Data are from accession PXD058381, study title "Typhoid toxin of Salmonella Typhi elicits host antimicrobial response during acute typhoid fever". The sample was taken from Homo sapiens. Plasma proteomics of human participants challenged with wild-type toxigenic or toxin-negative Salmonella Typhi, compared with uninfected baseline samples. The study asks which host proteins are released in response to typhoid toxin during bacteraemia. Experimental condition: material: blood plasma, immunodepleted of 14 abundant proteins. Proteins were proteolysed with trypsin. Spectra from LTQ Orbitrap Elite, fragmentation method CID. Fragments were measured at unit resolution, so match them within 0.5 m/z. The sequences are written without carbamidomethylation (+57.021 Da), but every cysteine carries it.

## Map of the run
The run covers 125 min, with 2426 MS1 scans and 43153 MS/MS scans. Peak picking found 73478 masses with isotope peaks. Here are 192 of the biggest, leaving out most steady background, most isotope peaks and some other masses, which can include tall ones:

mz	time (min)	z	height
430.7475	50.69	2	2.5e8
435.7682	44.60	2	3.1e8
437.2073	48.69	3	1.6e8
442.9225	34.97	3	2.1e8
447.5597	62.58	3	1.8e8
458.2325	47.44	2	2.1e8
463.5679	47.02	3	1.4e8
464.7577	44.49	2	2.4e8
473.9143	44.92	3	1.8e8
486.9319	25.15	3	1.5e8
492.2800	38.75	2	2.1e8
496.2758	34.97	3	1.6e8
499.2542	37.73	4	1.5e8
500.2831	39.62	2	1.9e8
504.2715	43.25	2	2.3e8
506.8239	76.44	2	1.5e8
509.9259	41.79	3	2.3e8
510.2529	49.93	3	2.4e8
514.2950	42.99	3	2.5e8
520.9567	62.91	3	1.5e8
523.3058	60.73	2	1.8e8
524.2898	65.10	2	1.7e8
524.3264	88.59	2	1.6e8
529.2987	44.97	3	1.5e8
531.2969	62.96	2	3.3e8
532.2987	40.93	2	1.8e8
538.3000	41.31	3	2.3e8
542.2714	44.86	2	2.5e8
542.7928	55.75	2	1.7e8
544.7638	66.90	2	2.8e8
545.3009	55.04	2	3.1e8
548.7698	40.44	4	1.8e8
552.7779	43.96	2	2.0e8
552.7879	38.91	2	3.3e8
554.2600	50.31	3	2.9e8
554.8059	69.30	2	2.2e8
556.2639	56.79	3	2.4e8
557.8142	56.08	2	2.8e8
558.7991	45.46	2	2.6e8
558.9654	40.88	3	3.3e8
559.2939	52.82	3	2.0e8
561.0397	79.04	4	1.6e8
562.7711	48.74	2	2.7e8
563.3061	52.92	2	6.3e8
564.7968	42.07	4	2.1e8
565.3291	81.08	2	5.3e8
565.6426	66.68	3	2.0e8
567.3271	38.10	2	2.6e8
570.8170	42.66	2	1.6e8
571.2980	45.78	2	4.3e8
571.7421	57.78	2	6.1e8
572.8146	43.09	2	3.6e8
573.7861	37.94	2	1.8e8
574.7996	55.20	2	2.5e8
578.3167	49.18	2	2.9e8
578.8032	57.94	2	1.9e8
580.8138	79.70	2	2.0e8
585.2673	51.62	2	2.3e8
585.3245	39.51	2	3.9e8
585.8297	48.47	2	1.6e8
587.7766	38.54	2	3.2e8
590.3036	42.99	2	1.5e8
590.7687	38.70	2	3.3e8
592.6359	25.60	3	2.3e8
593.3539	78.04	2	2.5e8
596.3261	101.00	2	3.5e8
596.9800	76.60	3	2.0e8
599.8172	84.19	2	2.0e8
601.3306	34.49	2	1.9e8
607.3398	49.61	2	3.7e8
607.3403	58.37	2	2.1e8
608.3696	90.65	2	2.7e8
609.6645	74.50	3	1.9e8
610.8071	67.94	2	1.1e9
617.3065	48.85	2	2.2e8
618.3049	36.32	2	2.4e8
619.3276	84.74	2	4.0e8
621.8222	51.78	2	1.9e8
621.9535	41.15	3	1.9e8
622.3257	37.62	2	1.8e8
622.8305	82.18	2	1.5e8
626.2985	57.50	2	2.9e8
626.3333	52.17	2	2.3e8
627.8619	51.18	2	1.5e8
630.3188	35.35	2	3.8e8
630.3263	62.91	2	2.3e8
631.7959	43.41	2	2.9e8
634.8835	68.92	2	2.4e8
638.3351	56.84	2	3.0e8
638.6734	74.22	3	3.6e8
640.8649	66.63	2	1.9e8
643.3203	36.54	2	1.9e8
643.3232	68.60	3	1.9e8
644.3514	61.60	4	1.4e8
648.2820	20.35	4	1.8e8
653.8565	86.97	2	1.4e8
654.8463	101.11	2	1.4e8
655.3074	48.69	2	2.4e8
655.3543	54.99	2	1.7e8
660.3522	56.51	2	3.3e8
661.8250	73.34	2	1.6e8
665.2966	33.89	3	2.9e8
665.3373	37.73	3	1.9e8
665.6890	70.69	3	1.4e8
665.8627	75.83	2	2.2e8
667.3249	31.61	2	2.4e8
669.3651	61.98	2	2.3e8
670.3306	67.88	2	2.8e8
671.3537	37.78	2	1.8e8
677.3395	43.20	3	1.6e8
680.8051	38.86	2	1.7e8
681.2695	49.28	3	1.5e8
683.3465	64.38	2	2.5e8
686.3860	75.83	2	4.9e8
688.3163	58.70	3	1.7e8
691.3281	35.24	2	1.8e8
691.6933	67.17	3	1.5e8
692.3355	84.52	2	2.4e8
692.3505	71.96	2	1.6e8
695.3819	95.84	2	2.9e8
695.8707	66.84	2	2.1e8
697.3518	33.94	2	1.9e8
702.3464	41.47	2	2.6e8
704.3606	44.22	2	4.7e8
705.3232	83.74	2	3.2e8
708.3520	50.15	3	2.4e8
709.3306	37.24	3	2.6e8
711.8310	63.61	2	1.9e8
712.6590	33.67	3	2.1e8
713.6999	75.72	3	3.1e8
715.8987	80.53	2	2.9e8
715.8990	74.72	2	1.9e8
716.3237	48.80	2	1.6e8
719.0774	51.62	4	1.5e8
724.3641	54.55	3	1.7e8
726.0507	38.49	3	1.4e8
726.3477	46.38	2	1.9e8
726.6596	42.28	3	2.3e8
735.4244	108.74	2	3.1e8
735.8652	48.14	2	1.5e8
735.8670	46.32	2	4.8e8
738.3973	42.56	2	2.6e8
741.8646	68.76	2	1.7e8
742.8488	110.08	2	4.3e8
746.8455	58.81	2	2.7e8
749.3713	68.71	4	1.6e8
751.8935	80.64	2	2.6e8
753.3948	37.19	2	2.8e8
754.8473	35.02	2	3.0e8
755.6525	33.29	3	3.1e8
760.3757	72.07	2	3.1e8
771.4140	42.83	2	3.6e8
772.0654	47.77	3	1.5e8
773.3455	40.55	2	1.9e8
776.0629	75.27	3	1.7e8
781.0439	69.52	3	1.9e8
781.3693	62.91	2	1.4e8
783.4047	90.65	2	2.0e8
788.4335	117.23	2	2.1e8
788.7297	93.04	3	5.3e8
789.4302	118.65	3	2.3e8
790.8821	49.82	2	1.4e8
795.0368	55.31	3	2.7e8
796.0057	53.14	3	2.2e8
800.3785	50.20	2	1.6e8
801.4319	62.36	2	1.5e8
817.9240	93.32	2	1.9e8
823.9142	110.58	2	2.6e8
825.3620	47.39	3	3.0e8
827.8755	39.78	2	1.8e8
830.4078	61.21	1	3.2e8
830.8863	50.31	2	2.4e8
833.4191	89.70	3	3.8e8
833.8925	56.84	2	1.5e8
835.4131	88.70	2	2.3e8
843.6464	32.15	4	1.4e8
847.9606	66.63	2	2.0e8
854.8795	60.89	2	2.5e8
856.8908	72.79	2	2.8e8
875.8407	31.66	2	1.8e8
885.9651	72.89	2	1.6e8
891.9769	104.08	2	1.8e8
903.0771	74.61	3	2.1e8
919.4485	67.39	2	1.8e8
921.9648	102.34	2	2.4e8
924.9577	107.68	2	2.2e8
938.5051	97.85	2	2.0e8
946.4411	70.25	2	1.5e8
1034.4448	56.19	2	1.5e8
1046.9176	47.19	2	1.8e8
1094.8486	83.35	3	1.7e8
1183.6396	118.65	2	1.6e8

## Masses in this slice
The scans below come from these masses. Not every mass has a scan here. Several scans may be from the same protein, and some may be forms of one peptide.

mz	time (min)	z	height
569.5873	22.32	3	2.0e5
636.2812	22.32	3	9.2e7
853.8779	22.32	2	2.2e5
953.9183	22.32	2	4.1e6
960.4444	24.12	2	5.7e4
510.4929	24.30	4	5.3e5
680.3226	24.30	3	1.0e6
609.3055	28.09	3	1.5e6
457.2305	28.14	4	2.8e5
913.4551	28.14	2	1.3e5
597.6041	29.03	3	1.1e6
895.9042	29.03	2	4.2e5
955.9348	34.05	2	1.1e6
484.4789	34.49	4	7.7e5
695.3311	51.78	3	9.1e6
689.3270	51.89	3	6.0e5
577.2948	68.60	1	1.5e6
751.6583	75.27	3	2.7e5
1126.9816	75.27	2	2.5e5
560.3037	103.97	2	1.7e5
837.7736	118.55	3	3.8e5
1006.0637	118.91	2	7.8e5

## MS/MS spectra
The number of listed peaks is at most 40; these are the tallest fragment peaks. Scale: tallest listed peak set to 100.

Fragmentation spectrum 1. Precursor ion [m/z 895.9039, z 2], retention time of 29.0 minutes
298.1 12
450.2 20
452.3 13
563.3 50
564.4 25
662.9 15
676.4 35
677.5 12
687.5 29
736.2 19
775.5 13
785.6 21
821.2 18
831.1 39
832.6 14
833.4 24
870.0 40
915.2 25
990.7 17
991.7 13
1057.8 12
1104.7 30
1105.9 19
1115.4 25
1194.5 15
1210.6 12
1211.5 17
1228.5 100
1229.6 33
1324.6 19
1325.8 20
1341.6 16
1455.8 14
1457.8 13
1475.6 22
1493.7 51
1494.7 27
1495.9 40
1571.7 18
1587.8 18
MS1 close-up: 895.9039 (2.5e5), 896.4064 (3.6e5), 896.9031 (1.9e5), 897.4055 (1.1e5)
Explained peaks: 450.2 -> y4, 563.3 -> y5 +L, 676.4 -> y6 +I, 775.5 -> y7 +V, 990.7 -> y10 +GGT, 1104.7 -> y11 +N, 1493.7 -> y14 +TCQ, 298.1 -> b2 +CH, 687.5 -> b5 +TCQ, 1115.4 -> b10, 1228.5 -> b11 +I, 1341.6 -> b12 +L, 1587.8 -> b14 +MD, 1475.6 -> y14-H2O, 1210.6 -> b11-H2O, 1211.5 -> b11-NH3, 1324.6 -> b12-NH3, 564.4 -> y5 isotope, 677.5 -> y6 isotope, 991.7 -> y10 isotope, 1105.9 -> y11 isotope, 1229.6 -> b11 isotope, 1325.8 -> b12-NH3 isotope, 1494.7 -> y14 isotope
Potential peptides:
1) CHTCQNGGTVILMDGK	firm, 99%
Source protein: Complement component C9 (C9, P02748)

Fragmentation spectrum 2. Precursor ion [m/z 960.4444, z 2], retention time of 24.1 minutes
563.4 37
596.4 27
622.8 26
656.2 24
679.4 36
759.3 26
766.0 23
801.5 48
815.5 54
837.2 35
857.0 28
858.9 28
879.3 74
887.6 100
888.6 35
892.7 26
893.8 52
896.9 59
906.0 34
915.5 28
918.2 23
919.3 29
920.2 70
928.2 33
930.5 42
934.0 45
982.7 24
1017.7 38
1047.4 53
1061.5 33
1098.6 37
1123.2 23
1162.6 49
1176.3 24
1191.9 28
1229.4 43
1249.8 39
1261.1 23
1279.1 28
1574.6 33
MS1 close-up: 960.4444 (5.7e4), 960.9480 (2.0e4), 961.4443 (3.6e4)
Explained peaks: 563.4 -> y5, 896.9 -> y16^2, 815.5 -> b6, 930.5 -> b7 +N[Deamidated], 622.8 -> b11^2, 679.4 -> b12^2 +I, 801.5 -> b14^2 +LM, 858.9 -> b15^2 +D, 915.5 -> y9-H2O, 887.6 -> b16^2 or y16-H2O^2
Potential peptides:
1) KCHTCQN[Deamidated]GGTVILMDGK	good, 90%
Source protein: Complement component C9 (C9, P02748)

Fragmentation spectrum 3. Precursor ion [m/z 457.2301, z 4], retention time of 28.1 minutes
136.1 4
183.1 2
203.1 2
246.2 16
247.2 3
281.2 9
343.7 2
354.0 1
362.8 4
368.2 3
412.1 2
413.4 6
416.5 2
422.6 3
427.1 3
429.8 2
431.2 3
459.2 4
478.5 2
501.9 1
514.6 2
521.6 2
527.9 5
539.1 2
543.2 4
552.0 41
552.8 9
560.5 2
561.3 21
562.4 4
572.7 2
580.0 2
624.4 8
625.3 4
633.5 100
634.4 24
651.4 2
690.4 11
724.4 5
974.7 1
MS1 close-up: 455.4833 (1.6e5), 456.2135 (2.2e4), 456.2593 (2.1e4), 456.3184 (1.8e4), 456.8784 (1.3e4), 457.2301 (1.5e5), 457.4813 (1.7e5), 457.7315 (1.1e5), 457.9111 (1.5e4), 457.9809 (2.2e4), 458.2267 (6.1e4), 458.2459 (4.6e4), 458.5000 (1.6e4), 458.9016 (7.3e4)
Explained peaks: 246.2 -> y2 +VK, 561.3 -> y5 +ISD, 281.2 -> y5^2, 724.4 -> y6 +Y, 362.8 -> y6^2, 552.0 -> b10^2, 633.5 -> b11^2 +Y, 431.2 -> y4-NH3, 624.4 -> b11-H2O^2, 136.1 -> immonium Y, 562.4 -> y5 isotope
Potential peptides:
1) KCTKPDLSN[Deamidated]GYISDVK	tentative, 50%
Source protein: Coagulation factor XIII B chain (F13B, P05160), if the peptide is right

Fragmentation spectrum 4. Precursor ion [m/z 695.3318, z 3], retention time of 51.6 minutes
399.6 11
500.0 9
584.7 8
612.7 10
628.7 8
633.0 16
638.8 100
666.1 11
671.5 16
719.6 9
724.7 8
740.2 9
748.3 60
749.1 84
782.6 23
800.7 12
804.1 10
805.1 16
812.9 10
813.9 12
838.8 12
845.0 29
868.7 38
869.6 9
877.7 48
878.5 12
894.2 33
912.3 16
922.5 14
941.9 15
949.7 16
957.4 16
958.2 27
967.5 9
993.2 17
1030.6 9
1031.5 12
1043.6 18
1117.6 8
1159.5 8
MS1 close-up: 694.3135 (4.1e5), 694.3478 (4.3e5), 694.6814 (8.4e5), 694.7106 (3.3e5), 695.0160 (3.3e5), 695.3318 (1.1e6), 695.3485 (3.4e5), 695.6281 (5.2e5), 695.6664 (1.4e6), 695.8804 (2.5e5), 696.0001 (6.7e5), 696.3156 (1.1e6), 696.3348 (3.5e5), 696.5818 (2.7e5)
Explained peaks: 748.3 -> y14^2, 812.9 -> y15^2 +E, 877.7 -> y16^2 +E, 957.4 -> y17^2 +C, 638.8 -> y17^3, 993.2 -> y18^2 +A, 1043.6 -> b9, 804.1 -> y15-H2O^2, 868.7 -> y16-H2O^2, 740.2 -> y7 or y14-NH3^2, 912.3 -> y9 or b8-H2O
Potential peptides:
1) VACEEPPFIEN[Deamidated]GAANLHSK	fair, 75%
2) VACEEPPFIENGAAN[Deamidated]LHSK	speculative, 20%
The site of the modification is ambiguous.
Source protein: Coagulation factor XIII B chain (F13B, P05160)

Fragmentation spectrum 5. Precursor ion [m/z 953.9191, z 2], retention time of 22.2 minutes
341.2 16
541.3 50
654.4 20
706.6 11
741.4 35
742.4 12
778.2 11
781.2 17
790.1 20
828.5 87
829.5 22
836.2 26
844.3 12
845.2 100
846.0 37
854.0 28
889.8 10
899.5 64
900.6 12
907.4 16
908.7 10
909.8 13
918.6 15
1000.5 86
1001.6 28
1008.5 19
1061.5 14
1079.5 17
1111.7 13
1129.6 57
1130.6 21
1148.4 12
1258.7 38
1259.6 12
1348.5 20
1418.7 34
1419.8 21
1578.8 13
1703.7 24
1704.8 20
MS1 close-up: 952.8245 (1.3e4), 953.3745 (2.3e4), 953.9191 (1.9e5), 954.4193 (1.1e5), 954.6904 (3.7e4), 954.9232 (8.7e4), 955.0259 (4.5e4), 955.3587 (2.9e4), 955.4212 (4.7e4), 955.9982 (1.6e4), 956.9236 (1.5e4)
Explained peaks: 341.2 -> y3 +HGK, 541.3 -> y5 +SL, 654.4 -> y6 +I, 741.4 -> y7 +S, 828.5 -> y8 +S, 899.5 -> y9 +A, 1000.5 -> y10 +T, 1129.6 -> y11 +E, 1258.7 -> y12 +E, 1418.7 -> y13 +C, 1578.8 -> y14 +C, 790.1 -> y14^2, 854.0 -> y15^2 +Q, 918.6 -> y16^2 +E, 778.2 -> b6, 907.4 -> b7 +E, 1008.5 -> b8 +T, 1079.5 -> b9 +A, 1703.7 -> b15, 1111.7 -> y11-H2O, 845.2 -> y15-H2O^2, 1061.5 -> b9-H2O, 1148.4 -> b10-H2O, 1348.5 -> b12-H2O, 742.4 -> y7 isotope, 829.5 -> y8 isotope, 900.6 -> y9 isotope, 1001.6 -> y10 isotope, 1130.6 -> y11 isotope, 1259.6 -> y12 isotope, 1419.8 -> y13 isotope, 1704.8 -> b15 isotope
Potential peptides:
1) AEQCCEETASSISLHGK	firm, 99%
Source protein: Complement component C9 (C9, P02748)

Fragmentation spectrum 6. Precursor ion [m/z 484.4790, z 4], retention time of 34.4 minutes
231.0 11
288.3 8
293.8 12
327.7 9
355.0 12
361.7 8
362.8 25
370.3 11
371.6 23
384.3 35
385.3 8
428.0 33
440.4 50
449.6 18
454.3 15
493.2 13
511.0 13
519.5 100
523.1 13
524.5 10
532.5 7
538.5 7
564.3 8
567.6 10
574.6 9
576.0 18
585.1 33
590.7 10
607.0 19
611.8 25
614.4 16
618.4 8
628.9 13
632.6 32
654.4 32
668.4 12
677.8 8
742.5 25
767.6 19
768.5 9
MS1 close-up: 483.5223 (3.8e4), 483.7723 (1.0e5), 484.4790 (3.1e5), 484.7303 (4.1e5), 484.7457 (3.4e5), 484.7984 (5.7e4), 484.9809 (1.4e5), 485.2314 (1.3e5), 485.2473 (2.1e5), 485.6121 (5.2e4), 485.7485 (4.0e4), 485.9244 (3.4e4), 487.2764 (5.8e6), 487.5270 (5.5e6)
Explained peaks: 524.5 -> y4, 668.4 -> y6 +SG, 519.5 -> y10^2, 585.1 -> y11^2 +M, 428.0 -> y12^3 +L, 654.4 -> b6, 327.7 -> b6^2, 767.6 -> b7 +L, 384.3 -> b7^2, 493.2 -> b9^2 +MS, 677.8 -> b13^2, 564.3 -> y5-NH3, 632.6 -> y12-H2O^2, 440.4 -> y8^2 or a5, 768.5 -> b7 isotope
Potential peptides:
1) HTASAWLMSAPNSGPHN[Deamidated]R	tentative, 40%
Source protein: N-acetylmuramoyl-L-alanine amidase (PGLYRP2, Q96PD5), if the peptide is right

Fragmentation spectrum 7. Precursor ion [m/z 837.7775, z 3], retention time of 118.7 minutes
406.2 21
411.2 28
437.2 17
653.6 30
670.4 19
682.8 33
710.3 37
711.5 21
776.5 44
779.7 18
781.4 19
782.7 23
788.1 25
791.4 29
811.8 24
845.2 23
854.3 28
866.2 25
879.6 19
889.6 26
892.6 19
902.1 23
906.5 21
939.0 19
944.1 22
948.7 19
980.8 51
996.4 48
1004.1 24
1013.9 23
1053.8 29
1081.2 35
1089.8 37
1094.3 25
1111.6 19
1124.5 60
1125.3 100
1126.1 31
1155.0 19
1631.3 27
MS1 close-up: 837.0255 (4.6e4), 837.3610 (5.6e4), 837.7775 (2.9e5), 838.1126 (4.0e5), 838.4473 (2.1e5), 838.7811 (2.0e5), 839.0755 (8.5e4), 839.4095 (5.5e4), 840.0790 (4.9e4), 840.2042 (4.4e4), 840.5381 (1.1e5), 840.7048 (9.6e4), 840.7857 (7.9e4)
Explained peaks: 710.3 -> y6, 782.7 -> y15^2, 1013.9 -> y19^2, 948.7 -> b9, 845.2 -> b17^2, 1125.3 -> b22^2, 939.0 -> y18-H2O^2, 1111.6 -> y21-H2O^2, 670.4 -> b7-H2O, 779.7 -> b16-H2O^2, 892.6 -> b18-H2O^2, 711.5 -> y6 isotope
Potential peptides:
1) ASLLTMAFLN[Deamidated]GALDGVILGDYLSR	tentative, 50%
Source protein: N-acetylmuramoyl-L-alanine amidase (PGLYRP2, Q96PD5), if the peptide is right

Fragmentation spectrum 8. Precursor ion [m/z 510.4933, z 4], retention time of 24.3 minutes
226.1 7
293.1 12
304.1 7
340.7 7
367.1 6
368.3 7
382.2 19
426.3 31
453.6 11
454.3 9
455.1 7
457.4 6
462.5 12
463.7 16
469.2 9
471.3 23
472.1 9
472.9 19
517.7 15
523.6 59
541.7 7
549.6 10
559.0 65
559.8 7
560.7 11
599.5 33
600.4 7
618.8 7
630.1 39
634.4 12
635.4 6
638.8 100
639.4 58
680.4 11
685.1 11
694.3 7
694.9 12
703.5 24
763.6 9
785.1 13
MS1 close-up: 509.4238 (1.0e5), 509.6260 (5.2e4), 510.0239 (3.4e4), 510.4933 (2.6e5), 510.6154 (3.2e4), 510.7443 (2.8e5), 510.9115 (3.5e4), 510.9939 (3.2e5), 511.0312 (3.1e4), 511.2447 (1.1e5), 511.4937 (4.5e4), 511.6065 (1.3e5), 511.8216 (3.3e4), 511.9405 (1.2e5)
Explained peaks: 472.9 -> y9^2, 559.0 -> y11^2 +AT, 638.8 -> y12^2 +C, 426.3 -> y12^3, 703.5 -> y13^2 +E, 785.1 -> y14^2 +Y, 599.5 -> y16^3 +VQ, 471.3 -> b4, 634.4 -> b5 +Y, 382.2 -> b6^2 +E, 462.5 -> b7^2 +C, 226.1 -> b2-H2O, 454.3 -> b4-NH3, 523.6 -> y10^2 or y14^3, 472.1 -> b4 isotope, 635.4 -> b5 isotope
Potential peptides:
1) DKVQYECATGYYTAGGKK	good, 90%
Source protein: Coagulation factor XIII B chain (F13B, P05160)

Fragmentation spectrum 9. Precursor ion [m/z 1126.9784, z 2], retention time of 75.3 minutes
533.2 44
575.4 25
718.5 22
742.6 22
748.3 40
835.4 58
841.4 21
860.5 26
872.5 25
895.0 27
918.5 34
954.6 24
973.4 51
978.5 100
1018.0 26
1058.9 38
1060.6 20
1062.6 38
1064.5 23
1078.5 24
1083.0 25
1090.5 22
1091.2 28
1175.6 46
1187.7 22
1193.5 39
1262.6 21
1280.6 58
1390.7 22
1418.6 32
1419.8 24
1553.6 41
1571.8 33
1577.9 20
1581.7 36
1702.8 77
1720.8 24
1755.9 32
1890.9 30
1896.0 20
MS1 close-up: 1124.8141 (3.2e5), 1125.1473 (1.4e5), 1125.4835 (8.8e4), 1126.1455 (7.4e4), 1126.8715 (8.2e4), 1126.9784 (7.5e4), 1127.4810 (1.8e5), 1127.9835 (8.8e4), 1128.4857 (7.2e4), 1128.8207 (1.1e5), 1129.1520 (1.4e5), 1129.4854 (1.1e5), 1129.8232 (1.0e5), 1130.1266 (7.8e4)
Explained peaks: 533.2 -> y4, 748.3 -> y6 +SQ, 835.4 -> y7 +S, 1078.5 -> y9 +GW, 1193.5 -> y10 +D, 1280.6 -> y11 +S, 1553.6 -> y13 +CL, 841.4 -> y14^2 +Q, 860.5 -> b7, 973.4 -> b8 +L, 1060.6 -> b9 +S, 1175.6 -> b10 +D, 1418.6 -> b12 +GW, 1720.8 -> b15 +SSQ, 1262.6 -> y11-H2O, 1702.8 -> b15-H2O, 1390.7 -> a12, 1890.9 -> a17, 1419.8 -> b12 isotope
Potential peptides:
1) DEEVVQCLSDGWSSQPTCR	firm, 99%
Source protein: Coagulation factor XIII B chain (F13B, P05160)

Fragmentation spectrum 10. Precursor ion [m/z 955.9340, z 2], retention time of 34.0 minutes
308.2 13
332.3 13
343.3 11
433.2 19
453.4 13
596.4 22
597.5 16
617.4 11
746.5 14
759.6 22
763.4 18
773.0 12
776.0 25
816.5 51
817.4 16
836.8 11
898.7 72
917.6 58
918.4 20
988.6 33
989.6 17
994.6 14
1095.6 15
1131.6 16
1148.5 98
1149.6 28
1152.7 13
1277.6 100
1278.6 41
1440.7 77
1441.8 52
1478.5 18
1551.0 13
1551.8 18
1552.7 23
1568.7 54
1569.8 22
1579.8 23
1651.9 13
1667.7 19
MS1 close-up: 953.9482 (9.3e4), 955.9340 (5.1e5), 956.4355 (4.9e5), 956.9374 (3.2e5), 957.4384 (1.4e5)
Explained peaks: 332.3 -> y4, 433.2 -> y5 +T, 596.4 -> y6 +Y, 759.6 -> y7 +Y, 816.5 -> y8 +G, 917.6 -> y9 +T, 988.6 -> y10 +A, 1148.5 -> y11 +C, 1277.6 -> y12 +E, 1440.7 -> y13 +Y, 1568.7 -> y14 +Q, 1667.7 -> y15 +V, 898.7 -> y16^2 +K, 343.3 -> b3 +DKV, 763.4 -> b6 +QYE, 994.6 -> b8 +CA, 1095.6 -> b9 +T, 1152.7 -> b10 +G, 1478.5 -> b12 +YY, 1579.8 -> b13 +T, 1131.6 -> y11-NH3, 776.0 -> y14-H2O^2, 453.4 -> b4-H2O, 617.4 -> b5-NH3, 746.5 -> b6-NH3, 1551.8 -> y14-NH3 or a13, 817.4 -> y8 isotope, 918.4 -> y9 isotope, 989.6 -> y10 isotope, 1149.6 -> y11 isotope, 1278.6 -> y12 isotope, 1441.8 -> y13 isotope, 1569.8 -> y14 isotope
Potential peptides:
1) DKVQYECATGYYTAGGK	firm, 99%
Source protein: Coagulation factor XIII B chain (F13B, P05160)

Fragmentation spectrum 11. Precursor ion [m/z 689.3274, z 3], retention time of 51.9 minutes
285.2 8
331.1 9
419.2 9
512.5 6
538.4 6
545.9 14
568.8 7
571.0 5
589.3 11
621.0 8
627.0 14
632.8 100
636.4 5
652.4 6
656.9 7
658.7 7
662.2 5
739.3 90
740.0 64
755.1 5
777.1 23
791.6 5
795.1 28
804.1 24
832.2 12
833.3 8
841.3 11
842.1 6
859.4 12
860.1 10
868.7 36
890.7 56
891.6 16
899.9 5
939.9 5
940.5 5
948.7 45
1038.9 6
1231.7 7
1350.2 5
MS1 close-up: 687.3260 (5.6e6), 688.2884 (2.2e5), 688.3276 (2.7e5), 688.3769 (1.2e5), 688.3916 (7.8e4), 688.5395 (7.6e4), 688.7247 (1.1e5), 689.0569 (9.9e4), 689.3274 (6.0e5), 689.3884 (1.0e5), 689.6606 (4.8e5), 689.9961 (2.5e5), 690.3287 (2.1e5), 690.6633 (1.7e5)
Explained peaks: 652.4 -> y6, 512.5 -> y10^2, 568.8 -> y11^2 +I, 739.3 -> y14^2 +PPF, 804.1 -> y15^2 +E, 868.7 -> y16^2 +E, 948.7 -> y17^2 +C, 632.8 -> y17^3, 331.1 -> b3 +VAC, 589.3 -> b5 +EE, 795.1 -> y15-H2O^2, 859.4 -> y16-H2O^2, 627.0 -> y17-H2O^3 or y17-NH3^3
Potential peptides:
1) VACEEPPFIENGAAN[Ammonia-loss]LHSK	speculative, 25%
2) VACEEPPFIEN[Ammonia-loss]GAANLHSK	speculative, 10%
The site of the modification is ambiguous.
Source protein: Coagulation factor XIII B chain (F13B, P05160), if the peptide is right

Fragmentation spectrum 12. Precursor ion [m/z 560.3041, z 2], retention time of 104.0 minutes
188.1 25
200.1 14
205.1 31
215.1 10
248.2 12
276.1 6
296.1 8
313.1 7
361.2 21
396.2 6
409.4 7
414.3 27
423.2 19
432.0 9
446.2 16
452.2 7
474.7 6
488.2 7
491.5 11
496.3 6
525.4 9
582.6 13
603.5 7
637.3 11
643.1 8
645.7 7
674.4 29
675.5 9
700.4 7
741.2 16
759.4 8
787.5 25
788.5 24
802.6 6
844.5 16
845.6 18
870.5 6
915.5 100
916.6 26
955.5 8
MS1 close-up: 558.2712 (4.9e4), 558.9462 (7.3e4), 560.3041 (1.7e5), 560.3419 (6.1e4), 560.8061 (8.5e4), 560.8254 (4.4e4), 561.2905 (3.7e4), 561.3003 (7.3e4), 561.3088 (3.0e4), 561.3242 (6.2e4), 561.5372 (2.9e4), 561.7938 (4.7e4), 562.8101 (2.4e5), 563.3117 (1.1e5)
Explained peaks: 205.1 -> y1 +W, 276.1 -> y2 +A, 446.2 -> y4 +LG, 414.3 -> b3 +LYH, 674.4 -> b5 +FL, 787.5 -> b6 +L, 844.5 -> b7 +G, 915.5 -> b8 +A, 188.1 -> y1-NH3, 396.2 -> b3-H2O, 759.4 -> a6, 675.5 -> b5 isotope, 916.6 -> b8 isotope
Potential peptides:
1) LYHFLLGAW	firm, 99%
Source protein: N-acetylmuramoyl-L-alanine amidase (PGLYRP2, Q96PD5)

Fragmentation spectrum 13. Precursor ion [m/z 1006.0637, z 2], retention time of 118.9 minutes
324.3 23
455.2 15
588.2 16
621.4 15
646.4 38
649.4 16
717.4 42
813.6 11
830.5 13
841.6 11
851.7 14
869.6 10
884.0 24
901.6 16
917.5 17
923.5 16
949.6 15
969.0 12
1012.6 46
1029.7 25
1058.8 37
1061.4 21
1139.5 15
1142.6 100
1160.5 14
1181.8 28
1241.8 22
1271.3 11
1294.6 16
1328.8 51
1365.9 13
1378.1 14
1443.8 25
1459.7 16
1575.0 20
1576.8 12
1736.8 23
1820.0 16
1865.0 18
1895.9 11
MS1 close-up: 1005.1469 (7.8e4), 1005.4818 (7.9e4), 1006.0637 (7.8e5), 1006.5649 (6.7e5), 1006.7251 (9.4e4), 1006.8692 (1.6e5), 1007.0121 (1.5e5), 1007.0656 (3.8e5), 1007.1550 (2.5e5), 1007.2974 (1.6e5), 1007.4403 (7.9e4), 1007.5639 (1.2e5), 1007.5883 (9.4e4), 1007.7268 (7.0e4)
Explained peaks: 646.4 -> y5, 717.4 -> y6 +A, 830.5 -> y7 +L, 901.6 -> y8 +A, 1029.7 -> y9 +Q, 1142.6 -> y10 +I, 1241.8 -> y11 +V, 621.4 -> y11^2, 1328.8 -> y12 +S, 1443.8 -> y13 +D, 1575.0 -> y14 +M, 949.6 -> y17^2 +PLL, 324.3 -> b3 +LPL, 869.6 -> b8, 1181.8 -> b11 +IQA, 1294.6 -> b12 +L, 1365.9 -> b13 +A, 1736.8 -> b16 +ELE, 1865.0 -> b17 +Q, 813.6 -> y7-NH3, 1012.6 -> y9-NH3, 841.6 -> a8
Potential peptides:
1) LPLLMDSVIQALAELEQK	firm, 99%
Source protein: N-acetylmuramoyl-L-alanine amidase (PGLYRP2, Q96PD5)

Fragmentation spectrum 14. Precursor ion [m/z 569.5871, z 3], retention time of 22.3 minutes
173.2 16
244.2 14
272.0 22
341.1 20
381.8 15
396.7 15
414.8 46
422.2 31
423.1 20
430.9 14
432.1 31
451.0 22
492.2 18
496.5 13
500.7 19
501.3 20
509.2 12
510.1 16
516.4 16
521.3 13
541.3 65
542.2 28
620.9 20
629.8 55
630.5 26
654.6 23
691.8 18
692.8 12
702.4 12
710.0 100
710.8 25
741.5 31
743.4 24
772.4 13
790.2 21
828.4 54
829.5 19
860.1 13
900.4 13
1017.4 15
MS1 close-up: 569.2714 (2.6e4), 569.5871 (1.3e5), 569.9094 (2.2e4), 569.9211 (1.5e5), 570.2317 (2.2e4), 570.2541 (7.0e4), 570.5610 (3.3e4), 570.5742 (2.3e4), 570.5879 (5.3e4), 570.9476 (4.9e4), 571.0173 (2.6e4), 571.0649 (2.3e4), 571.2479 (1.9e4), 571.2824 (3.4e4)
Relative to scan 5, the neutral mass is about 200.08 Da lighter. The two peak together, so the shorter may have broken off the longer in the ion source. Recurring here: scan 5's y3, y5, y6, y7 and y8.
Explained peaks: 341.1 -> y3 +HGK, 541.3 -> y5 +SL, 654.6 -> y6 +I, 741.5 -> y7 +S, 828.4 -> y8 +S, 414.8 -> y8^2, 500.7 -> y10^2 +TA, 629.8 -> y12^2 +EE, 710.0 -> y13^2 +C, 620.9 -> y12-H2O^2, 272.0 -> b2-NH3, 432.1 -> b3-NH3, 743.4 -> b13-H2O^2, 790.2 -> b6-H2O or y14^2, 542.2 -> y5 isotope, 829.5 -> y8 isotope
Potential peptides:
1) QCCEETASSISLHGK	firm, 99%
Source protein: Complement component C9 (C9, P02748)

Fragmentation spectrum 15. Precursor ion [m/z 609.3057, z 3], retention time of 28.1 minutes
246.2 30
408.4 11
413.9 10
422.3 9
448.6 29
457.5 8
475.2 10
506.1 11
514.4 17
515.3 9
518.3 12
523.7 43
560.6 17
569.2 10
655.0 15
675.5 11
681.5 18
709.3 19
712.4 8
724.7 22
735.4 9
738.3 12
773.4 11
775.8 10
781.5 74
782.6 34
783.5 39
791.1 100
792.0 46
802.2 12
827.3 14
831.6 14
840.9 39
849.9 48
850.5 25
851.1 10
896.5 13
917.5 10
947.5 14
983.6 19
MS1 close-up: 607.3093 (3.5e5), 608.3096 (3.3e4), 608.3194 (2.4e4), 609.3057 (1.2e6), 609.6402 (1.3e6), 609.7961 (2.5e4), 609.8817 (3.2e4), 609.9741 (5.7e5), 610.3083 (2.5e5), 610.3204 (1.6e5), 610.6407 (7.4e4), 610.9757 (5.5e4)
Explained peaks: 246.2 -> y2 +VK, 781.5 -> y7, 896.5 -> y8 +N[Deamidated], 983.6 -> y9 +S, 655.0 -> y12^2 +PDL, 849.9 -> y15^2 +CTK, 518.3 -> b4, 422.3 -> b7^2 +PDL, 523.7 -> b9^2 +SN[Deamidated], 791.1 -> b14^2, 712.4 -> b6-H2O, 514.4 -> b9-H2O^2, 831.6 -> b15-H2O^2, 782.6 -> y7 isotope
Potential peptides:
1) KCTKPDLSN[Deamidated]GYISDVK	firm, 98%
Source protein: Coagulation factor XIII B chain (F13B, P05160)

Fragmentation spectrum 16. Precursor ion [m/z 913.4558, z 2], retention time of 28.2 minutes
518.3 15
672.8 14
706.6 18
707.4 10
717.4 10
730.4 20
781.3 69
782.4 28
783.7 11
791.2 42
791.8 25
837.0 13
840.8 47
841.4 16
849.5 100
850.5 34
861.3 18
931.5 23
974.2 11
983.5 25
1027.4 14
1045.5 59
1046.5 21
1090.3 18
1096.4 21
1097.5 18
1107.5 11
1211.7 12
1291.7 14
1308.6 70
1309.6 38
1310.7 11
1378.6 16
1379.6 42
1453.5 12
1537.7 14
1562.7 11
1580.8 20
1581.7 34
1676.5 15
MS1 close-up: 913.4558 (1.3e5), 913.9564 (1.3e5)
Same neutral mass as scan 15, at another charge and at about the same time. The peaks in common include scan 15's b4, b14^2, y7, y9 and y15^2.
Explained peaks: 781.3 -> y7, 983.5 -> y9 +SN[Deamidated], 1096.4 -> y10 +L, 1211.7 -> y11 +D, 1308.6 -> y12 +P, 1537.7 -> y14 +TK, 849.5 -> y15^2 +C, 518.3 -> b4, 730.4 -> b6 +PD, 1045.5 -> b9 +LSN[Deamidated], 1378.6 -> b12 +GYI, 1580.8 -> b14 +SD, 791.2 -> b14^2, 1027.4 -> b9-H2O, 1562.7 -> b14-H2O, 782.4 -> y7 isotope, 1046.5 -> b9 isotope, 1097.5 -> y10 isotope, 1309.6 -> y12 isotope
Potential peptides:
1) KCTKPDLSN[Deamidated]GYISDVK	firm, 98%
Source protein: Coagulation factor XIII B chain (F13B, P05160)

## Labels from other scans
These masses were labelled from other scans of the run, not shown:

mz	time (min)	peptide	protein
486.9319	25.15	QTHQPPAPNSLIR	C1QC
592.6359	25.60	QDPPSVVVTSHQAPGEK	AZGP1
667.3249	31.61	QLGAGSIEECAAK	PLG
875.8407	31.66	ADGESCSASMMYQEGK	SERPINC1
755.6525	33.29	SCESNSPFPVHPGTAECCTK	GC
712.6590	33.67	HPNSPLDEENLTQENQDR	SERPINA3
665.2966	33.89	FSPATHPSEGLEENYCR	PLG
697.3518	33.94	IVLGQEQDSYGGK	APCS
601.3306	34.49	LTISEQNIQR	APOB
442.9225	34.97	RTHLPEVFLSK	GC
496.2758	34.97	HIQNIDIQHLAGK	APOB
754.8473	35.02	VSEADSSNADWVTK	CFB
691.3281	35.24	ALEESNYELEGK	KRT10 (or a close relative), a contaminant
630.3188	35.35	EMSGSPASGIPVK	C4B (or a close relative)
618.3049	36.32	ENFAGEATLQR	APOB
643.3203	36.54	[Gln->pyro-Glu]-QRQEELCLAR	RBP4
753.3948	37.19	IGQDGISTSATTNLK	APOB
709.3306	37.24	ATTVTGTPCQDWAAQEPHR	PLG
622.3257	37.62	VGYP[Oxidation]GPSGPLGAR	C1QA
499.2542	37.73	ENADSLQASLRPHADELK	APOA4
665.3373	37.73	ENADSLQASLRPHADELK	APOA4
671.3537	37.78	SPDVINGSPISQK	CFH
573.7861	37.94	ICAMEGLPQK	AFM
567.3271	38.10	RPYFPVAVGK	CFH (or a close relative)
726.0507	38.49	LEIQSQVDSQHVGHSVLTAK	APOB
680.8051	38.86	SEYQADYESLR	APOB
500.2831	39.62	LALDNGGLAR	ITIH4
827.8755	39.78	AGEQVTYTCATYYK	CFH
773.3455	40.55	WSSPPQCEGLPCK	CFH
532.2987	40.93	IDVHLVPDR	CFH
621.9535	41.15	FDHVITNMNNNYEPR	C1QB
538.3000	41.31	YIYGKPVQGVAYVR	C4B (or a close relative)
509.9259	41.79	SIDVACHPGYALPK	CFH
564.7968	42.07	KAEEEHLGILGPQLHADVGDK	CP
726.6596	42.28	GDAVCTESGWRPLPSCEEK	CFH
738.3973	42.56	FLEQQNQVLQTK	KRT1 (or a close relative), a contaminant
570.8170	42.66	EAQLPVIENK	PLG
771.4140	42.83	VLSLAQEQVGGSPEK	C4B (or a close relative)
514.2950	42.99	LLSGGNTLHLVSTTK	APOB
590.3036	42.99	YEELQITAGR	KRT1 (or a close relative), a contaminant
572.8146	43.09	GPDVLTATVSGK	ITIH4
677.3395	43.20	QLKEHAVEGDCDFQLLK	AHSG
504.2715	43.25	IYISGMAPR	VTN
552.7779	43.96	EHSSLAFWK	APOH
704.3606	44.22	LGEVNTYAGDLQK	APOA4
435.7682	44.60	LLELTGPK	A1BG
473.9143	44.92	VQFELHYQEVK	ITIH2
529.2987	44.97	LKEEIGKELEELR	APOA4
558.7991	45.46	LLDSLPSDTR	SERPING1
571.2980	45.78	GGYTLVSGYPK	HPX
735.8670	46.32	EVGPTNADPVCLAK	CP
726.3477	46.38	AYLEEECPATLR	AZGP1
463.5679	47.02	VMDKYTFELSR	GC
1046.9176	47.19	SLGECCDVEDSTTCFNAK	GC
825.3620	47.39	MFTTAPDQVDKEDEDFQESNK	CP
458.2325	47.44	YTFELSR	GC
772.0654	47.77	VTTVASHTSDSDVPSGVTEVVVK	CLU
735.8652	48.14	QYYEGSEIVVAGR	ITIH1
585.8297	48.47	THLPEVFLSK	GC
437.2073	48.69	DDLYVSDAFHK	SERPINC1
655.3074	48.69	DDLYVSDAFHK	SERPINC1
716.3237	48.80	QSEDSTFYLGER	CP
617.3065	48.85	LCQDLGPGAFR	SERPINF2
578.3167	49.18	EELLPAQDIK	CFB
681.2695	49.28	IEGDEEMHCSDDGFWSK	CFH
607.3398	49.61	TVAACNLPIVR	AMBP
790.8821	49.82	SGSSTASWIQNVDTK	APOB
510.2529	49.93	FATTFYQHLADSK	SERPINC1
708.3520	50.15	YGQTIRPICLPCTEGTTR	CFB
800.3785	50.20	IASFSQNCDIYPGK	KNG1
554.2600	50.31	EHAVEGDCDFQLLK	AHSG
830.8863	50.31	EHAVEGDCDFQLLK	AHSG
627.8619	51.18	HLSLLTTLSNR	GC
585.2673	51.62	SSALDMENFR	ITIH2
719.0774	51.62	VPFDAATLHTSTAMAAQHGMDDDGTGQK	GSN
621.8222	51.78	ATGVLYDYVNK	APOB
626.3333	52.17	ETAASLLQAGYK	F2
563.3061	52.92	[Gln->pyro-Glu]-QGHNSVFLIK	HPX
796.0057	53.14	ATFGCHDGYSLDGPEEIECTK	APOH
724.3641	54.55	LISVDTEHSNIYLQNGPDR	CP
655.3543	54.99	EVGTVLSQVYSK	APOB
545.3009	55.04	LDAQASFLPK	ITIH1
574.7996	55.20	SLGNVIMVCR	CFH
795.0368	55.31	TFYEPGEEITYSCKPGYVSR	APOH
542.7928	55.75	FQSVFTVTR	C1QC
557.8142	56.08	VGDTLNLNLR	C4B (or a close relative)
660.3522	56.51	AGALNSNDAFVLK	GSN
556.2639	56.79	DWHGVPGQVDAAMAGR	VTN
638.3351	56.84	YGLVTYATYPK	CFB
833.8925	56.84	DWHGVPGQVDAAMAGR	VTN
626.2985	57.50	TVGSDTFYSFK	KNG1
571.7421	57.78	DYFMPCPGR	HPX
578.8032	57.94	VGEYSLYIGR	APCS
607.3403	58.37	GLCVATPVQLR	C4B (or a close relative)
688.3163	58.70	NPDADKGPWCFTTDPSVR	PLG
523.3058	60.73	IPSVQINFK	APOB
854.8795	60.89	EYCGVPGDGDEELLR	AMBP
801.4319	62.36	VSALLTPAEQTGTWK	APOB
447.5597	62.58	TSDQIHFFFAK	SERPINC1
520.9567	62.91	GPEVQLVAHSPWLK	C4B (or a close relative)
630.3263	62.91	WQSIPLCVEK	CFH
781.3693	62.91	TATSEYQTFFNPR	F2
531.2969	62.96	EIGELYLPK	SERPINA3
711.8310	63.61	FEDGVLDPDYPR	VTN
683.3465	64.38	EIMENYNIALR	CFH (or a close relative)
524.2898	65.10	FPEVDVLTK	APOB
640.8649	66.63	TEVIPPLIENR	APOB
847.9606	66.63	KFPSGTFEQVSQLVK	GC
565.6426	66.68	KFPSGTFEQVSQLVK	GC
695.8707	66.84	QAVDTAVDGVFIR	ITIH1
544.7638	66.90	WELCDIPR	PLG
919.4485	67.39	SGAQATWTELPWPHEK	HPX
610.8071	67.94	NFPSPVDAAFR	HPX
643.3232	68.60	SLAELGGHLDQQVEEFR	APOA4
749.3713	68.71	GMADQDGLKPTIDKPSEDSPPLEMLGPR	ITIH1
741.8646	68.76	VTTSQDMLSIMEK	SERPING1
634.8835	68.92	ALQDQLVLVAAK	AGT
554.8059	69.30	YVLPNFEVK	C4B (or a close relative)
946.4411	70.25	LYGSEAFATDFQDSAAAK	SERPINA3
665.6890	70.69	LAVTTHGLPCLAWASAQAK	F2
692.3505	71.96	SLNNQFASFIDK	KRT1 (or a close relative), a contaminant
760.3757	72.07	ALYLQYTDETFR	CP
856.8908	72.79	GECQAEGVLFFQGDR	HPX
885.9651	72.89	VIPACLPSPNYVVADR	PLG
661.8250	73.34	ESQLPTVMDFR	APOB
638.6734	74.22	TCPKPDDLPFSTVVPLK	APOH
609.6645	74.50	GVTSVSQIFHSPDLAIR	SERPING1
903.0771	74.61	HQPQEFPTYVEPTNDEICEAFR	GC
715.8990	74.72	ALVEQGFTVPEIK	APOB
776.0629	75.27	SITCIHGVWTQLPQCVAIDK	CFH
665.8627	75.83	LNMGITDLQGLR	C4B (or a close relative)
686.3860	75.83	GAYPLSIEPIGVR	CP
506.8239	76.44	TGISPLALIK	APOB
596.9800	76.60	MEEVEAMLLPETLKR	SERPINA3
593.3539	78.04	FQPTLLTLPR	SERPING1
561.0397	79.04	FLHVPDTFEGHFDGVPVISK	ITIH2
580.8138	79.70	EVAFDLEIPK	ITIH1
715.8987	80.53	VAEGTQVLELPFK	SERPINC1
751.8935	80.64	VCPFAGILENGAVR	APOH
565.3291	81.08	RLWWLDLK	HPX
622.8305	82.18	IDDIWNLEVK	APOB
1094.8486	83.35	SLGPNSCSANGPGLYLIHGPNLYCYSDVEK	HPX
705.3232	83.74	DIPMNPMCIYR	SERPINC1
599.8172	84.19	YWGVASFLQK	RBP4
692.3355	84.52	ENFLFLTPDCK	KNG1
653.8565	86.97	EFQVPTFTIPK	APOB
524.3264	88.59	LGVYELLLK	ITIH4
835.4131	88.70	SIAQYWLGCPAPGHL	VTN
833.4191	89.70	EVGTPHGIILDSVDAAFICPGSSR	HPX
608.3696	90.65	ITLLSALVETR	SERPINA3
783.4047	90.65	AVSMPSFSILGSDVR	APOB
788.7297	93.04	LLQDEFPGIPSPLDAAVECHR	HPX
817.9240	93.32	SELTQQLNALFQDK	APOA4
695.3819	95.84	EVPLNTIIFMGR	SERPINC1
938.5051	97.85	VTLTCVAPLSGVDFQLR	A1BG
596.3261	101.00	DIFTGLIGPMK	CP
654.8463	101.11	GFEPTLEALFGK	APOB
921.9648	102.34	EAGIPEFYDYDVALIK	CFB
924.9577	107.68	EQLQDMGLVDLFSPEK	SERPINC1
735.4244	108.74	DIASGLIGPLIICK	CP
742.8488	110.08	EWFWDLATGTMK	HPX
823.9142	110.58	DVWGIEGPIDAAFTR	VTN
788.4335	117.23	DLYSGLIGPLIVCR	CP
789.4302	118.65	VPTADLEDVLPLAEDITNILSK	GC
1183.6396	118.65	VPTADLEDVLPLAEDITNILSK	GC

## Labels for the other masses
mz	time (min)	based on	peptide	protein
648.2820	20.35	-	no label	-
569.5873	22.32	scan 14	QCCEETASSISLHGK	C9
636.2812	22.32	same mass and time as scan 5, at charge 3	AEQCCEETASSISLHGK	C9
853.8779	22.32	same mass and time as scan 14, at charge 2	QCCEETASSISLHGK	C9
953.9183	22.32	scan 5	AEQCCEETASSISLHGK	C9
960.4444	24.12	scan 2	KCHTCQN[Deamidated]GGTVILMDGK	C9
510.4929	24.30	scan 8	DKVQYECATGYYTAGGKK	F13B
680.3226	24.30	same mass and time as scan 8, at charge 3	DKVQYECATGYYTAGGKK	F13B
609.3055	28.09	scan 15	KCTKPDLSN[Deamidated]GYISDVK	F13B
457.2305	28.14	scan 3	KCTKPDLSN[Deamidated]GYISDVK (uncertain)	F13B, if the peptide is right
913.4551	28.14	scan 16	KCTKPDLSN[Deamidated]GYISDVK	F13B
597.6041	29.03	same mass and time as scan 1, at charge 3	CHTCQNGGTVILMDGK	C9
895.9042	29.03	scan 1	CHTCQNGGTVILMDGK	C9
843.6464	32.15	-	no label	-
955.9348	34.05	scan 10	DKVQYECATGYYTAGGK	F13B
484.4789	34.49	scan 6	HTASAWLMSAPNSGPHN[Deamidated]R (only a guess)	PGLYRP2, if the peptide is right
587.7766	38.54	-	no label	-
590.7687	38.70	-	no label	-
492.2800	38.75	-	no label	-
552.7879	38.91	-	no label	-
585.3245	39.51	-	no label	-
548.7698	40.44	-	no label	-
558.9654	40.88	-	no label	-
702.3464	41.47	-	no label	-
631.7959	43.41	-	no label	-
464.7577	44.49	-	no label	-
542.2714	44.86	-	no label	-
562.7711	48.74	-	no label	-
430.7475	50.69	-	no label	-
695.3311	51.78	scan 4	VACEEPPFIEN[Deamidated]GAANLHSK (site uncertain)	F13B
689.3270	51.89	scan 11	VACEEPPFIENGAAN[Ammonia-loss]LHSK (only a guess)	F13B, if the peptide is right
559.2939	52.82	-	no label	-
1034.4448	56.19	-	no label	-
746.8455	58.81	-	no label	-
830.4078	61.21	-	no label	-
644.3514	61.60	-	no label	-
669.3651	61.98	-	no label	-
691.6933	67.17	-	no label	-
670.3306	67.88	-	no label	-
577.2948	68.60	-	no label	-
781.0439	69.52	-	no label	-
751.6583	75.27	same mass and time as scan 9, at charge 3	DEEVVQCLSDGWSSQPTCR	F13B
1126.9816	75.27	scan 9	DEEVVQCLSDGWSSQPTCR	F13B
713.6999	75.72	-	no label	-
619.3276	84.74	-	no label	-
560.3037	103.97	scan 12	LYHFLLGAW	PGLYRP2
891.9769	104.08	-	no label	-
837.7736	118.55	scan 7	ASLLTMAFLN[Deamidated]GALDGVILGDYLSR (uncertain)	PGLYRP2, if the peptide is right
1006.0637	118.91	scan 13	LPLLMDSVIQALAELEQK	PGLYRP2

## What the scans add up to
- Scans 1, 2, 5 and 14: 4 peptides of Complement component C9 (C9, P02748). These scans cover residues 251-267 and 509-525 of its 559 residues.
- Scans 4, 8, 9, 10, 15 and 16: 5 peptides of Coagulation factor XIII B chain (F13B, P05160). These scans cover residues 90-105, 129-147, 174-191 and 334-352 of its 661 residues. Scans 3 and 11 may belong here too.
- Scans 12 and 13: 2 peptides of N-acetylmuramoyl-L-alanine amidase (PGLYRP2, Q96PD5). These scans cover residues 23-40 and 66-74 of its 576 residues. Scans 6 and 7 may belong here too.